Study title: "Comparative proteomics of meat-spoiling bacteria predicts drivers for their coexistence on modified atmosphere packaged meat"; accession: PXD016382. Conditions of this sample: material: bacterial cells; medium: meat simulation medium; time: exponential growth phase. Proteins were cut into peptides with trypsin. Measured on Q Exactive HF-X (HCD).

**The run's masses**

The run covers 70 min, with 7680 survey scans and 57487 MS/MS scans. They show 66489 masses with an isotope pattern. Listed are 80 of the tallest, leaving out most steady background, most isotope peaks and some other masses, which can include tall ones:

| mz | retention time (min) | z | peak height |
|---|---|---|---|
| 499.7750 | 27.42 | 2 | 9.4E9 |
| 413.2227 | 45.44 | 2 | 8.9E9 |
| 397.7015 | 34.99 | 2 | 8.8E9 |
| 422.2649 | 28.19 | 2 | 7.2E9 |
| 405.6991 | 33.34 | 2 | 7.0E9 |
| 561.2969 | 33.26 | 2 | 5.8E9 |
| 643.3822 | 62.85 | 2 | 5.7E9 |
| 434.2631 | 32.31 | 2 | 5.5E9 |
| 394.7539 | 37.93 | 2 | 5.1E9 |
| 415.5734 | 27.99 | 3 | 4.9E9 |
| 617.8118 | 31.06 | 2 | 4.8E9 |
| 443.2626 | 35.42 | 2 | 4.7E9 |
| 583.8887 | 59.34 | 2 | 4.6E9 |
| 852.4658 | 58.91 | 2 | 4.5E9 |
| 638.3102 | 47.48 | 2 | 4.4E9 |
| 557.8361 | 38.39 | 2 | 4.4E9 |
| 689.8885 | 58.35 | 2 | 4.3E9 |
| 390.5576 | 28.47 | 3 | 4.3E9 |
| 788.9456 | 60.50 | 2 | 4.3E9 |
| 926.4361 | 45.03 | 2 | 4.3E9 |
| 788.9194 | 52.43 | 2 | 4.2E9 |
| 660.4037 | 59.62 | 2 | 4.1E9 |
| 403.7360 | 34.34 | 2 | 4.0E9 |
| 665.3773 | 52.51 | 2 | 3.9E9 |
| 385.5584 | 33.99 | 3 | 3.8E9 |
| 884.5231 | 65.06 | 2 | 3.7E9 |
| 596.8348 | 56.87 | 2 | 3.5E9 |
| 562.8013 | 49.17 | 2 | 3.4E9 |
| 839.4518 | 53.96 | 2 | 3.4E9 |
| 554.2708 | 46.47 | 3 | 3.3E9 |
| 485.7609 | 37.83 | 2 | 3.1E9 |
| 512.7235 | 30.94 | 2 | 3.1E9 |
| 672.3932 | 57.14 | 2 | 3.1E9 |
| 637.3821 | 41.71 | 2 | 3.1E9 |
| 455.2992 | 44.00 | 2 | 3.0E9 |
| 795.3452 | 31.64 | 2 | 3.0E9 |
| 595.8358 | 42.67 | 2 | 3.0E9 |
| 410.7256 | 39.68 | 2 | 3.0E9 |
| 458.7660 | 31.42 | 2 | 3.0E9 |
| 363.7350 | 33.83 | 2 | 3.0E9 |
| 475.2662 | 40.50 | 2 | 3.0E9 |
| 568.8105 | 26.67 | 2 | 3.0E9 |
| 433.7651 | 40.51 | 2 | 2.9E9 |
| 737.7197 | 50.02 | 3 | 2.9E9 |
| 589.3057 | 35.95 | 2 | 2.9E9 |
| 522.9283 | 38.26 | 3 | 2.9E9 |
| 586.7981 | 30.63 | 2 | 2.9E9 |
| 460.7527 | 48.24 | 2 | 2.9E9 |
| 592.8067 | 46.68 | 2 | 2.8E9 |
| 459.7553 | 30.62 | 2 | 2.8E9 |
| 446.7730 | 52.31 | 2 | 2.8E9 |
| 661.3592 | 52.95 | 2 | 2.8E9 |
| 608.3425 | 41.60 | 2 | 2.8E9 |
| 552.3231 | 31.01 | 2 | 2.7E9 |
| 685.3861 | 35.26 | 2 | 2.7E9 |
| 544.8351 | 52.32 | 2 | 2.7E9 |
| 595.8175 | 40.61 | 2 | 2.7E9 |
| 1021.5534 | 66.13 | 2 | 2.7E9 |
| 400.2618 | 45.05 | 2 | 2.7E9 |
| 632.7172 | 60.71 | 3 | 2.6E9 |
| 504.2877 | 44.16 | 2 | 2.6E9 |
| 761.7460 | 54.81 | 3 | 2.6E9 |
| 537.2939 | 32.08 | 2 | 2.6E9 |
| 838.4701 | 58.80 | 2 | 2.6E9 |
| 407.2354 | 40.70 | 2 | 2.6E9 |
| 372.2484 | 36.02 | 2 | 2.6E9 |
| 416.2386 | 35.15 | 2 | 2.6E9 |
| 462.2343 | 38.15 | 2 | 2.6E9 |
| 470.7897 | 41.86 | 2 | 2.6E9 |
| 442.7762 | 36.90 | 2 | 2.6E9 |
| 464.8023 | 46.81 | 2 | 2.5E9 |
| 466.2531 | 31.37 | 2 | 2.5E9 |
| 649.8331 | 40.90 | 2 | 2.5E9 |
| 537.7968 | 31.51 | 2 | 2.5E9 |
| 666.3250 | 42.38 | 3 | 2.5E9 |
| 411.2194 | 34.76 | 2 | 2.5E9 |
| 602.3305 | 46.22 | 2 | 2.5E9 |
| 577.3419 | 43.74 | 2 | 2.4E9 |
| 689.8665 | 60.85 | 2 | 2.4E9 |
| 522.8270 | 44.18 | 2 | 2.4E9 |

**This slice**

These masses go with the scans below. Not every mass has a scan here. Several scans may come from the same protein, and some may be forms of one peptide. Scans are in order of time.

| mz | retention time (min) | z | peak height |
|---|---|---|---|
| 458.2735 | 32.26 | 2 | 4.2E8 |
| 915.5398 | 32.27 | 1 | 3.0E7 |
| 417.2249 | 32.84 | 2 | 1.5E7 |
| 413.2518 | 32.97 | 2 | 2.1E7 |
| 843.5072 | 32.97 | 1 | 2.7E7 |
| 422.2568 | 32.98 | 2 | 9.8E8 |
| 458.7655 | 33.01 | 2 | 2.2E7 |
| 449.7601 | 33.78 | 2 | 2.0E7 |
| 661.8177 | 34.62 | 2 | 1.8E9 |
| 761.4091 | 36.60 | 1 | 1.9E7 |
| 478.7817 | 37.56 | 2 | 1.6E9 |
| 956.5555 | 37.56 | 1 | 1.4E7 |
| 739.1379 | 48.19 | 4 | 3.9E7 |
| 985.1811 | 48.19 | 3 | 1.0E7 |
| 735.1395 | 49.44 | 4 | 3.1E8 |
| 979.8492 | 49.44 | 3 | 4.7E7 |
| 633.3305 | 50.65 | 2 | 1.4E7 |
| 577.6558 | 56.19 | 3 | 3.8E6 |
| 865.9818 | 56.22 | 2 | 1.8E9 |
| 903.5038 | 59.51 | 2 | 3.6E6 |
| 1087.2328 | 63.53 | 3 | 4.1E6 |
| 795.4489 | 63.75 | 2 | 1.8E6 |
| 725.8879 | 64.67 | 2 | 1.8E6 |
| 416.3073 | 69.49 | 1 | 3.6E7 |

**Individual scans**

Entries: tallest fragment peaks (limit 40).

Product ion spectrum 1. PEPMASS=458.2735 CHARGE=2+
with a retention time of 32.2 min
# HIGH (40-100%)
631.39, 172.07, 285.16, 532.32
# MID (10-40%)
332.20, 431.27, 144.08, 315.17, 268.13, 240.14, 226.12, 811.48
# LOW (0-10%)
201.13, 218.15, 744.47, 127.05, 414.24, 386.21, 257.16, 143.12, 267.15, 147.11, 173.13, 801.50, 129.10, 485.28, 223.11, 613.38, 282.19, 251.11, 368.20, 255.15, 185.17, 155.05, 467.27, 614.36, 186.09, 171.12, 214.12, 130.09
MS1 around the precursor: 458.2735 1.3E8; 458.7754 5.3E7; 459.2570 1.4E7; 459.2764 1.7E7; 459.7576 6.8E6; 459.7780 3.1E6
Likeliest peptide: NGIVTVNAK
Probability: 99%
Other contenders: none close
Protein: Chaperone protein DnaK (dnaK, A0A1D2KP24)
Peak labels:
| m/z | ion |
|---|---|
| 129.10 | y1-H2O |
| 130.09 | y1-NH3 |
| 143.12 | internal GI-CO |
| 144.08 | a2 |
| 147.11 | y1 |
| 155.05 | b2-NH3 |
| 171.12 | internal GI |
| 172.07 | b2 |
| 186.09 | internal NA |
| 201.13 | y2-NH3 |
| 214.12 | internal VN |
| 218.15 | y2 |
| 257.16 | a3 |
| 267.15 | b3-H2O |
| 268.13 | b3-NH3 |
| 285.16 | b3 |
| 315.17 | y3-NH3 |
| 332.20 | y3 |
| 386.21 | internal TVNA |
| 414.24 | y4-NH3 |
| 431.27 | y4 |
| 467.27 | b5-H2O |
| 485.28 | b5 |
| 532.32 | y5 |
| 613.38 | y6-H2O |
| 614.36 | y6-NH3 |
| 631.39 | y6 |
| 744.47 | y7 |
| 801.50 | y8 |

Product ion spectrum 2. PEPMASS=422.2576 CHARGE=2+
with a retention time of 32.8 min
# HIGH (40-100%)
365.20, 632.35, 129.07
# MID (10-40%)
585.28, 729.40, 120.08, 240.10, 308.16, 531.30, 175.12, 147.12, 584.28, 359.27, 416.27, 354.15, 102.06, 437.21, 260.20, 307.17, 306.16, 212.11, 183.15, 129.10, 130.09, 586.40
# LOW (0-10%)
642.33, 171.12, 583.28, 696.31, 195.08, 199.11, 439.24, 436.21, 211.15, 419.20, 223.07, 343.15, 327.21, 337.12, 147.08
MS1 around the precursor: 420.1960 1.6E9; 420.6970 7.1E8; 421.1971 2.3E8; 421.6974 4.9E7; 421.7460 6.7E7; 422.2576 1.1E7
Likeliest peptide: EQNIVIK
Probability: 95%
Other contenders: none close
Protein: Chaperone protein DnaK (dnaK, A0A1D2KP24)
Peak labels:
| m/z | ion |
|---|---|
| 102.06 | a1 |
| 130.09 | y1-NH3 |
| 147.12 | y1 |
| 240.10 | b2-H2O |
| 260.20 | y2 |
| 354.15 | b3-H2O |
| 359.27 | y3 |
| 586.40 | y5 |

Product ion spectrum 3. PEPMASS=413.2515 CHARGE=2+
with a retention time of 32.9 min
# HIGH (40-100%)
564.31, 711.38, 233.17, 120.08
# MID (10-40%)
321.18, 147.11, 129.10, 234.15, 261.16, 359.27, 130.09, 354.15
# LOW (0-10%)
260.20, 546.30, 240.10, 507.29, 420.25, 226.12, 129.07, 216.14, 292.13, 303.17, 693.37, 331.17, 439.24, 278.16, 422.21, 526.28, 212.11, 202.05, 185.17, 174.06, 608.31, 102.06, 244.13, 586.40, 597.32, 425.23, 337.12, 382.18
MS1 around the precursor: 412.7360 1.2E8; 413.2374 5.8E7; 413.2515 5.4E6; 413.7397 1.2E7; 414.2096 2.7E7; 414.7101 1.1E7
Likeliest peptide: [Glu->pyro-Glu]-EQNIVIK
Probability: 40%
Other contenders: other - 60%
Protein: Chaperone protein DnaK (dnaK, A0A1D2KP24), if the peptide is right
Peak labels:
| m/z | ion |
|---|---|
| 102.06 | Imm-E |
| 129.10 | y1-H2O |
| 130.09 | y1-NH3 |
| 147.11 | y1 |
| 212.11 | a2 |
| 240.10 | b2 |
| 260.20 | y2 |
| 337.12 | b3-NH3 |
| 354.15 | b3 |
| 359.27 | y3 |
| 586.40 | y5 |

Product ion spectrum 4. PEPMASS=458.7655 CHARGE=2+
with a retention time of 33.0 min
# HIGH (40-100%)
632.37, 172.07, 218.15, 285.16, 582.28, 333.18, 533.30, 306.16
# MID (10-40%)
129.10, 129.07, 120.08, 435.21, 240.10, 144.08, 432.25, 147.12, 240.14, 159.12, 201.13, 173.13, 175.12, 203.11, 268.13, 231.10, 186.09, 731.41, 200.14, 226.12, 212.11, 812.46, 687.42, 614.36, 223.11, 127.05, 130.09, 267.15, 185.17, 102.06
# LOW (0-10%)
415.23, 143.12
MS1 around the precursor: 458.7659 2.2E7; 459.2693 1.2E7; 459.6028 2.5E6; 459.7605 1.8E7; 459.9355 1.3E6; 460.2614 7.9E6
Compared with scan 1, the neutral mass is about 0.98 Da heavier. Recurring here: scan 1's b2, b3, y1 and y2. Shifted by that mass: scan 1's y3 to 333.18, y4 to 432.25, y5 to 533.30, y6 to 632.37.
Likeliest peptide: NGIVTVN[Deamidated]AK
Probability: 99%
Other contenders: none close
Protein: Chaperone protein DnaK (dnaK, A0A1D2KP24)
Peak labels:
| m/z | ion |
|---|---|
| 129.10 | y1-H2O |
| 130.09 | y1-NH3 |
| 144.08 | a2 |
| 147.12 | y1 |
| 172.07 | b2 |
| 200.14 | y2-H2O |
| 201.13 | y2-NH3 |
| 218.15 | y2 |
| 268.13 | b3-NH3 |
| 285.16 | b3 |
| 333.18 | y3 |
| 415.23 | y4-NH3 |
| 432.25 | y4 |
| 533.30 | y5 |
| 614.36 | y6-H2O |
| 632.37 | y6 |

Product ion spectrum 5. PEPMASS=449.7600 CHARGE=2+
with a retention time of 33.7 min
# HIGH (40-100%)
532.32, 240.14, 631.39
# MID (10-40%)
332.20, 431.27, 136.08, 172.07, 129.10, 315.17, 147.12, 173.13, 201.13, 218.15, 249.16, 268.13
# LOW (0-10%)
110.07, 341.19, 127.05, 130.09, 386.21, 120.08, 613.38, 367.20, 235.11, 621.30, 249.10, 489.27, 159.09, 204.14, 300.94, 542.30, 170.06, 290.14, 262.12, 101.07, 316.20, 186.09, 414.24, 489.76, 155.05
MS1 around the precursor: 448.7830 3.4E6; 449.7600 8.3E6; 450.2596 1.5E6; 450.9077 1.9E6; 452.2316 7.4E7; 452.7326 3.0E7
Likeliest peptide: N[Ammonia-loss]GIVTVNAK
Probability: 40%
Other contenders: other - 60%
Protein: Chaperone protein DnaK (dnaK, A0A1D2KP24), if the peptide is right
Peak labels:
| m/z | ion |
|---|---|
| 127.05 | a2 |
| 129.10 | y1-H2O |
| 130.09 | y1-NH3 |
| 147.12 | y1 |
| 155.05 | b2 |
| 186.09 | internal NA |
| 201.13 | y2-NH3 |
| 218.15 | y2 |
| 240.14 | a3 |
| 268.13 | b3 |
| 315.17 | y3-NH3 |
| 332.20 | y3 |
| 367.20 | b4 |
| 386.21 | internal TVNA |
| 414.24 | y4-NH3 |
| 431.27 | y4 |
| 532.32 | y5 |
| 613.38 | y6-H2O |
| 631.39 | y6 |

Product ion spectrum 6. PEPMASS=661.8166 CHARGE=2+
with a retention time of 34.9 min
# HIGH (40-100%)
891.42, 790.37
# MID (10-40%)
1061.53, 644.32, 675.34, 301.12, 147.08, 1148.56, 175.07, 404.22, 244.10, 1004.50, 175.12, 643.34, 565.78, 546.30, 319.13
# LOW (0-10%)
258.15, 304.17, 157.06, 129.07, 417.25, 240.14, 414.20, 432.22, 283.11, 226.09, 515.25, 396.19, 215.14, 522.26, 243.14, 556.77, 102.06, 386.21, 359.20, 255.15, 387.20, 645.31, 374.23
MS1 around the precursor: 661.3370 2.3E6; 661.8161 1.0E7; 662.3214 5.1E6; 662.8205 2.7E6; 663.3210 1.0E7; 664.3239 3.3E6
Likeliest peptide: SSSGLTDEEIER
Probability: 99%
Other contenders: none close
Protein: Chaperone protein DnaK (dnaK, A0A1D2KP24)
Peak labels:
| m/z | ion |
|---|---|
| 102.06 | Imm-E |
| 147.08 | a2 |
| 157.06 | b2-H2O |
| 175.07 | b2 |
| 175.12 | y1 |
| 215.14 | internal LT |
| 240.14 | internal SGL-H2O |
| 243.14 | internal EI |
| 244.10 | b3-H2O |
| 258.15 | internal SGL |
| 301.12 | b4-H2O |
| 304.17 | y2 |
| 319.13 | b4 |
| 359.20 | internal SGLT |
| 387.20 | internal GLTD |
| 404.22 | a5 |
| 414.20 | b5-H2O |
| 417.25 | y3 |
| 432.22 | b5 |
| 522.26 | y9-H2O(2+) |
| 546.30 | y4 |
| 565.78 | y10-H2O(2+) |
| 675.34 | y5 |
| 790.37 | y6 |
| 891.42 | y7 |
| 1004.50 | y8 |
| 1061.53 | y9 |
| 1148.56 | y10 |

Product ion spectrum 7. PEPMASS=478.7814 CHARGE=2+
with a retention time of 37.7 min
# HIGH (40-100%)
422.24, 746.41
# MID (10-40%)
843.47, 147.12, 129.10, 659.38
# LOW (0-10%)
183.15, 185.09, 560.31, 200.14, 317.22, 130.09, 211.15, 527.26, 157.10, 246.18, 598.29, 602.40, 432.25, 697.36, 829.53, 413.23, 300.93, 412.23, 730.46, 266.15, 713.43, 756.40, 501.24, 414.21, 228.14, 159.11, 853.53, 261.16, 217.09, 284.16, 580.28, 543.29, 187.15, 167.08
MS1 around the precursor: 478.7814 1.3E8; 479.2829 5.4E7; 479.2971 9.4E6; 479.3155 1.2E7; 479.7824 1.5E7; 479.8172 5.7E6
Likeliest peptide: IPSVQDAVK
Probability: 99%
Other contenders: none close
Protein: Chaperone protein DnaK (dnaK, A0A1D2KP24)
Peak labels:
| m/z | ion |
|---|---|
| 129.10 | y1-H2O |
| 130.09 | y1-NH3 |
| 147.12 | y1 |
| 157.10 | internal PS-CO |
| 167.08 | internal PS-H2O |
| 183.15 | a2 |
| 185.09 | internal PS |
| 200.14 | internal VQ-CO |
| 211.15 | b2 |
| 228.14 | internal VQ |
| 246.18 | y2 |
| 266.15 | internal PSV-H2O |
| 284.16 | internal PSV |
| 317.22 | y3 |
| 412.23 | internal PSVQ |
| 413.23 | y8-H2O(2+) |
| 414.21 | internal VQDA |
| 422.24 | y8(2+) |
| 432.25 | y4 |
| 527.26 | internal PSVQD |
| 543.29 | y5-NH3 |
| 560.31 | y5 |
| 598.29 | internal PSVQDA |
| 659.38 | y6 |
| 746.41 | y7 |
| 843.47 | y8 |

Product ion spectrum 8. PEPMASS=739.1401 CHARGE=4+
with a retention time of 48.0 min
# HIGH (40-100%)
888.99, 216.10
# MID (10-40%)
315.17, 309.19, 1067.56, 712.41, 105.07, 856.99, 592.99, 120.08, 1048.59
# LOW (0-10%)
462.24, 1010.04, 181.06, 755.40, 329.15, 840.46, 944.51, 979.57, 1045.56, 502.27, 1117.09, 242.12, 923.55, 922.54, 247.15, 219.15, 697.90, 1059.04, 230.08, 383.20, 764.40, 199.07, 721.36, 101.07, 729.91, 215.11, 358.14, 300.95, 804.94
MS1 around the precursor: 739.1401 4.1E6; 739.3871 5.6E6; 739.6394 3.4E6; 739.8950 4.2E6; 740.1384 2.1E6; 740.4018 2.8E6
Likeliest peptide: SQVFSTAVDNQPAVDIHVLQGERPM[Oxidation]AK
Probability: 90%
Other contenders: none close
Protein: Chaperone protein DnaK (dnaK, A0A1D2KP24)
Peak labels:
| m/z | ion |
|---|---|
| 101.07 | Imm-Q |
| 120.08 | Imm-F |
| 199.07 | b2-NH3 |
| 215.11 | internal VD |
| 216.10 | b2 |
| 219.15 | internal VF-CO |
| 230.08 | internal DN |
| 247.15 | internal VF |
| 315.17 | b3 |
| 329.15 | internal VDN |
| 358.14 | internal DNQ |
| 383.20 | internal PAVD |
| 462.24 | b4 |
| 592.99 | y16(3+) |
| 697.90 | y12(2+) |
| 721.36 | b7 |
| 755.40 | y13(2+) |
| 804.94 | y14(2+) |
| 840.46 | y15(2+) |
| 856.99 | y16-CH4SO(2+) |
| 888.99 | y16(2+) |
| 944.51 | y17-NH3(2+) |
| 1010.04 | y18(2+) |
| 1045.56 | y9 |
| 1059.04 | y19-NH3(2+) |
| 1067.56 | y19(2+) |
| 1117.09 | y20(2+) |

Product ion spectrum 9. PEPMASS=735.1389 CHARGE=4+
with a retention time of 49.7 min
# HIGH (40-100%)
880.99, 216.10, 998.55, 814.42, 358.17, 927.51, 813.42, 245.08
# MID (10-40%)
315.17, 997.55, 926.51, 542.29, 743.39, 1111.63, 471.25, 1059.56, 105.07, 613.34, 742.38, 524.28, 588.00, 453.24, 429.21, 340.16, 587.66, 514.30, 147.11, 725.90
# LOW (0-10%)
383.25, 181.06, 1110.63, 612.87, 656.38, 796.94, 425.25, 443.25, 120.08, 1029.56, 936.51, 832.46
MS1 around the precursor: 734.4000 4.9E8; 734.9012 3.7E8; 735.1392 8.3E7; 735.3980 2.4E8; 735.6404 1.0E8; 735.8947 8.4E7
Compared with scan 8, this peptide measures about 16.00 Da lighter. Shared peaks include that scan's b2 and b3. Shifted by that mass, divided by the ion's charge: that scan's y9 to 1029.56, y14(2+) to 796.94, y15(2+) to 832.46, y16(2+) to 880.99, y16(3+) to 587.66.
Likeliest peptide: SQVFSTAVDNQPAVDIHVLQGERPMAK
Probability: 90%
Other contenders: none close
Protein: Chaperone protein DnaK (dnaK, A0A1D2KP24)
Peak labels:
| m/z | ion |
|---|---|
| 120.08 | Imm-F |
| 147.11 | y1 |
| 216.10 | b2 |
| 315.17 | b3 |
| 587.66 | y16(3+) |
| 588.00 | y16(3+)+i |
| 796.94 | y14(2+) |
| 832.46 | y15(2+) |
| 880.99 | y16(2+) |
| 936.51 | y17-NH3(2+) |
| 1029.56 | y9 |
| 1059.56 | y19(2+) |
| 1110.63 | y10-H2O |
Looks chimeric with: EDLLAIAETEHVK, 2+, precursor 734.40. Ions: b2 245.08, b3 358.17, y3 383.25, b4 471.25, b5 542.29, y5 613.34, y6 742.38, y7 813.42, y8 926.51, y9 997.55

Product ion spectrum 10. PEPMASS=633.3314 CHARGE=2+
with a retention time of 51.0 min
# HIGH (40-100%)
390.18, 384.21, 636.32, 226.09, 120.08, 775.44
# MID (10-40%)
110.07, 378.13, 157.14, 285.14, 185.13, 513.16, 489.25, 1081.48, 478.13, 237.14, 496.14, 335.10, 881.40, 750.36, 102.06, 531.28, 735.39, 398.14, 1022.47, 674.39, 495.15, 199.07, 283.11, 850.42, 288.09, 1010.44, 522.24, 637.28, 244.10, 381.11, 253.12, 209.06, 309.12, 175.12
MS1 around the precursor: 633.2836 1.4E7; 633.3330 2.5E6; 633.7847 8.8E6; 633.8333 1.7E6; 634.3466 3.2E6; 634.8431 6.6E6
Likeliest peptide: FDDITASLVER
Probability: 90%
Other contenders: none close
Protein: Chaperone protein DnaK (dnaK, A0A1D2KP24)
Peak labels:
| m/z | ion |
|---|---|
| 120.08 | Imm-F |
| 175.12 | y1 |
| 378.13 | b3 |
| 674.39 | y6 |
| 775.44 | y7 |

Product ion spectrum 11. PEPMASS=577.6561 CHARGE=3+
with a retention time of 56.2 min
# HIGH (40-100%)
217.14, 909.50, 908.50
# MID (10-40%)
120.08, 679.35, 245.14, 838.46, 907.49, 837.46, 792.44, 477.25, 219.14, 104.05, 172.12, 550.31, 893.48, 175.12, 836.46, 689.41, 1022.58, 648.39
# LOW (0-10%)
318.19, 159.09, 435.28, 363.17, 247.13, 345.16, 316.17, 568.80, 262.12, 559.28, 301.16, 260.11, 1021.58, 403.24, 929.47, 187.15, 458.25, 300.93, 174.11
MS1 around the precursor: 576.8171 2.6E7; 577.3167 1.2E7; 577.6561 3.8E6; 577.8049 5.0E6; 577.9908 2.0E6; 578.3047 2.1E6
Likeliest peptide: LSASDIDQVILVGGSTR
Probability: 90%
Other contenders: none close
Protein: Chaperone protein DnaK (dnaK, A0A1D2KP24)
Peak labels:
| m/z | ion |
|---|---|
| 175.12 | y1 |
| 477.25 | y5 |
| 559.28 | y6-NH3 |
| 689.41 | y7 |
| 929.47 | b9 |

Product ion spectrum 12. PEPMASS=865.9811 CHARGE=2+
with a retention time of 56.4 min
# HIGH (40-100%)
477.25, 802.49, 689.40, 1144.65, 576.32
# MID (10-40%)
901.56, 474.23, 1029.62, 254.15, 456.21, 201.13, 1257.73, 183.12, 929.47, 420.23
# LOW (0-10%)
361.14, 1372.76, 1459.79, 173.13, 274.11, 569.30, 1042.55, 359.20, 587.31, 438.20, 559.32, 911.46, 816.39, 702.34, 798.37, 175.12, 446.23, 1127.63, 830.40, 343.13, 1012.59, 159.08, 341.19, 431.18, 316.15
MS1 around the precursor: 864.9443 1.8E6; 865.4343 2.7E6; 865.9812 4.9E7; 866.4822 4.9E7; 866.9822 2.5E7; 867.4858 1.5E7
The same neutral mass as scan 11, at another charge and at about the same time. Shared peaks include scan 11's b9, y1, y5 and y7.
Likeliest peptide: LSASDIDQVILVGGSTR
Probability: 99%
Other contenders: none close
Protein: Chaperone protein DnaK (dnaK, A0A1D2KP24)
Peak labels:
| m/z | ion |
|---|---|
| 159.08 | internal SA |
| 173.13 | a2 |
| 175.12 | y1 |
| 183.12 | b2-H2O |
| 201.13 | b2 |
| 254.15 | b3-H2O |
| 274.11 | internal ASD |
| 316.15 | internal SDI |
| 341.19 | b4-H2O |
| 359.20 | b4 |
| 361.14 | internal SASD |
| 420.23 | y4 |
| 431.18 | internal SDID |
| 446.23 | a5 |
| 474.23 | b5 |
| 477.25 | y5 |
| 569.30 | b6-H2O |
| 576.32 | y6 |
| 587.31 | b6 |
| 689.40 | y7 |
| 702.34 | b7 |
| 802.49 | y8 |
| 830.40 | b8 |
| 901.56 | y9 |
| 911.46 | b9-H2O |
| 929.47 | b9 |
| 1012.59 | y10-NH3 |
| 1029.62 | y10 |
| 1042.55 | b10 |
| 1127.63 | y11-NH3 |
| 1144.65 | y11 |
| 1257.73 | y12 |
| 1372.76 | y13 |
| 1459.79 | y14 |

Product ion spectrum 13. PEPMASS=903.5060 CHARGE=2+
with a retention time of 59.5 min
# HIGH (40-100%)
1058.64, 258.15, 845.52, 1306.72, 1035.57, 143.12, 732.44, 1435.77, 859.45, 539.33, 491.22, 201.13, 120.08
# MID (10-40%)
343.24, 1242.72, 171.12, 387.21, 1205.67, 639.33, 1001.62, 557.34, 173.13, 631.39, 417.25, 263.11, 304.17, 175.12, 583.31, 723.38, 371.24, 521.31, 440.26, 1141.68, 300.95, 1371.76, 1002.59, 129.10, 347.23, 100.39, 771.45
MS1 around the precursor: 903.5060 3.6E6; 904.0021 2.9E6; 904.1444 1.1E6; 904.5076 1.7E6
Likeliest peptide: SLGIETM[Oxidation]GGVLTTLIER
Probability: 99%
Other contenders: none close
Protein: Chaperone protein DnaK (dnaK, A0A1D2KP24)
Peak labels:
| m/z | ion |
|---|---|
| 143.12 | internal LG-CO |
| 171.12 | internal LG |
| 173.13 | a2 |
| 175.12 | y1 |
| 201.13 | b2 |
| 258.15 | b3 |
| 304.17 | y2 |
| 343.24 | a4 |
| 371.24 | b4 |
| 417.25 | y3 |
| 491.22 | internal IETM[Oxidation] |
| 631.39 | y5 |
| 732.44 | y6 |
| 845.52 | y7 |
| 1001.62 | y9 |
| 1058.64 | y10 |
| 1141.68 | y11-CH4SO |
| 1205.67 | y11 |
| 1242.72 | y12-CH4SO |
| 1306.72 | y12 |
| 1371.76 | y13-CH4SO |
| 1435.77 | y13 |

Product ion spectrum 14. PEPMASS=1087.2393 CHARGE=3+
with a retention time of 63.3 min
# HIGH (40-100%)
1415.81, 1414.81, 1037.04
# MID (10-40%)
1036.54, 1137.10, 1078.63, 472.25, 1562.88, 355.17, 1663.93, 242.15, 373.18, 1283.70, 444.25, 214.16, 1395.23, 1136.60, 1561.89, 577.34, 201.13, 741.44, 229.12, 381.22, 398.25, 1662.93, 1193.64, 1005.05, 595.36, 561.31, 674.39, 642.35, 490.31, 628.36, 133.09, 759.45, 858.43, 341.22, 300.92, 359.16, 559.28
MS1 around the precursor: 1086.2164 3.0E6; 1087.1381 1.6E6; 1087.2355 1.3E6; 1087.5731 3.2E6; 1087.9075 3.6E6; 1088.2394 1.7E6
Likeliest peptide: DLSGVSSTQISLPFITAGSN[Deamidated]GPM[Oxidation]HLEITLTR
Probability: 80%
Other contenders: other - 20%
Protein: Chaperone protein DnaK (dnaK, A0A1D2KP24), if the peptide is right
Peak labels:
| m/z | ion |
|---|---|
| 201.13 | a2 |
| 229.12 | b2 |
| 355.17 | b4-H2O |
| 373.18 | b4 |
| 444.25 | a5 |
| 472.25 | b5 |
| 490.31 | y4 |
| 559.28 | b6 |
| 642.35 | y11(2+) |
| 1036.54 | y19(2+) |
| 1037.04 | y19(2+)+i |
| 1136.60 | y21(2+) |
| 1137.10 | y21(2+)+i |
| 1283.70 | y11 |

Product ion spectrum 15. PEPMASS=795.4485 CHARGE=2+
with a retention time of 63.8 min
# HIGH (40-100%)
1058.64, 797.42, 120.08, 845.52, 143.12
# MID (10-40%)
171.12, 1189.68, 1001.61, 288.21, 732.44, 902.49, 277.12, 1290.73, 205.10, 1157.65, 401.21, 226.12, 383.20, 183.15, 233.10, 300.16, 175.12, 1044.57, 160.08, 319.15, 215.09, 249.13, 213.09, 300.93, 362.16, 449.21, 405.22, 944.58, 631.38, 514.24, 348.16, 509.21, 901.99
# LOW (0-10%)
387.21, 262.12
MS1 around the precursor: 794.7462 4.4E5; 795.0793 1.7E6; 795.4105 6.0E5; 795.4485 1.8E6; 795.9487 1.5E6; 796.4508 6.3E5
Against scan 13, this peptide measures about 216.12 Da lighter. Shared peaks include that scan's y1, y5, y6, y7, y9 and y10.
Likeliest peptide: GIETMGGVLTTLIER
Probability: 99%
Other contenders: none close
Protein: Chaperone protein DnaK (dnaK, A0A1D2KP24)
Peak labels:
| m/z | ion |
|---|---|
| 143.12 | a2 |
| 171.12 | b2 |
| 175.12 | y1 |
| 205.10 | internal TM-CO |
| 215.09 | internal TM-H2O |
| 233.10 | internal TM |
| 300.16 | b3 |
| 383.20 | b4-H2O |
| 401.21 | b4 |
| 514.24 | b5-H2O |
| 631.38 | y5 |
| 732.44 | y6 |
| 845.52 | y7 |
| 944.58 | y8 |
| 1001.61 | y9 |
| 1058.64 | y10 |
| 1189.68 | y11 |
| 1290.73 | y12 |

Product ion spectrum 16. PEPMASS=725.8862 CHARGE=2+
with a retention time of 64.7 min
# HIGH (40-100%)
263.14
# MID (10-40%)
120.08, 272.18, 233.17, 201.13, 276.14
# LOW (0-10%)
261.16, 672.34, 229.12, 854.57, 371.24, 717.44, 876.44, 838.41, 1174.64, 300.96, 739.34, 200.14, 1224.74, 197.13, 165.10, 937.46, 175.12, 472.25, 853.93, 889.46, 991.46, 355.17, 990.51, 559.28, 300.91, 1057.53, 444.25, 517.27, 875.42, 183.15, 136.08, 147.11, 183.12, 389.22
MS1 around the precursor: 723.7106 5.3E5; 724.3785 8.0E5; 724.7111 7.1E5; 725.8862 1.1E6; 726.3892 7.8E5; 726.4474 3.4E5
Likeliest peptide: DLSGVSSTQISLPF
Probability: 85%
Other contenders: other - 15%
Protein: Chaperone protein DnaK (dnaK, A0A1D2KP24)
Peak labels:
| m/z | ion |
|---|---|
| 120.08 | Imm-F |
| 201.13 | a2 |
| 229.12 | b2 |
| 263.14 | y2 |
| 355.17 | b4-H2O |
| 444.25 | a5 |
| 472.25 | b5 |
| 559.28 | b6 |
| 875.42 | b9 |
| 1057.53 | b11-H2O |

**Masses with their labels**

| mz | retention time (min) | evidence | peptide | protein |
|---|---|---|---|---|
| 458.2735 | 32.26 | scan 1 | NGIVTVNAK | dnaK |
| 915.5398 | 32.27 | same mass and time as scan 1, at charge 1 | NGIVTVNAK | dnaK |
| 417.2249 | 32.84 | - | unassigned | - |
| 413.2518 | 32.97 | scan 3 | [Glu->pyro-Glu]-EQNIVIK (only a guess) | dnaK, if the peptide is right |
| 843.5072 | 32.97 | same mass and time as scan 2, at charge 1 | EQNIVIK | dnaK |
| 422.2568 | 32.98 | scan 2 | EQNIVIK | dnaK |
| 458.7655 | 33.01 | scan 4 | NGIVTVN[Deamidated]AK | dnaK |
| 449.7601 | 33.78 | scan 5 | N[Ammonia-loss]GIVTVNAK (only a guess) | dnaK, if the peptide is right |
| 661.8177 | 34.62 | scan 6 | SSSGLTDEEIER | dnaK |
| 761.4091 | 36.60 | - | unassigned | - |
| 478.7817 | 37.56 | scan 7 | IPSVQDAVK | dnaK |
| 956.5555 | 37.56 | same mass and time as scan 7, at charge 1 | IPSVQDAVK | dnaK |
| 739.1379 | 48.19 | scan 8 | SQVFSTAVDNQPAVDIHVLQGERPM[Oxidation]AK | dnaK |
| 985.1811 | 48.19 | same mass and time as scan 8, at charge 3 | SQVFSTAVDNQPAVDIHVLQGERPM[Oxidation]AK | dnaK |
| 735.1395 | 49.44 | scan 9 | SQVFSTAVDNQPAVDIHVLQGERPMAK | dnaK |
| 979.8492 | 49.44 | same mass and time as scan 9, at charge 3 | SQVFSTAVDNQPAVDIHVLQGERPMAK | dnaK |
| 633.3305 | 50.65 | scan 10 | FDDITASLVER | dnaK |
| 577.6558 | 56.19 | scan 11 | LSASDIDQVILVGGSTR | dnaK |
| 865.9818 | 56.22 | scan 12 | LSASDIDQVILVGGSTR | dnaK |
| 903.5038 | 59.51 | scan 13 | SLGIETM[Oxidation]GGVLTTLIER | dnaK |
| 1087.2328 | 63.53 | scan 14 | DLSGVSSTQISLPFITAGSN[Deamidated]GPM[Oxidation]HLEITLTR (uncertain) | dnaK, if the peptide is right |
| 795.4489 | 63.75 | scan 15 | GIETMGGVLTTLIER | dnaK |
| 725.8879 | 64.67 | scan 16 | DLSGVSSTQISLPF | dnaK |
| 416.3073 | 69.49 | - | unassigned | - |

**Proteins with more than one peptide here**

- Scans 1, 2, 4, 6, 7, 8, 9, 10, 11, 12, 13, 15 and 16: 10 peptides of Chaperone protein DnaK (dnaK, A0A1D2KP24). These scans cover residues 242-255, 275-285, 299-324, 368-384, 393-419, 451-459 and 466-484 of its 612 residues. Scans 3, 5 and 14 may belong here too.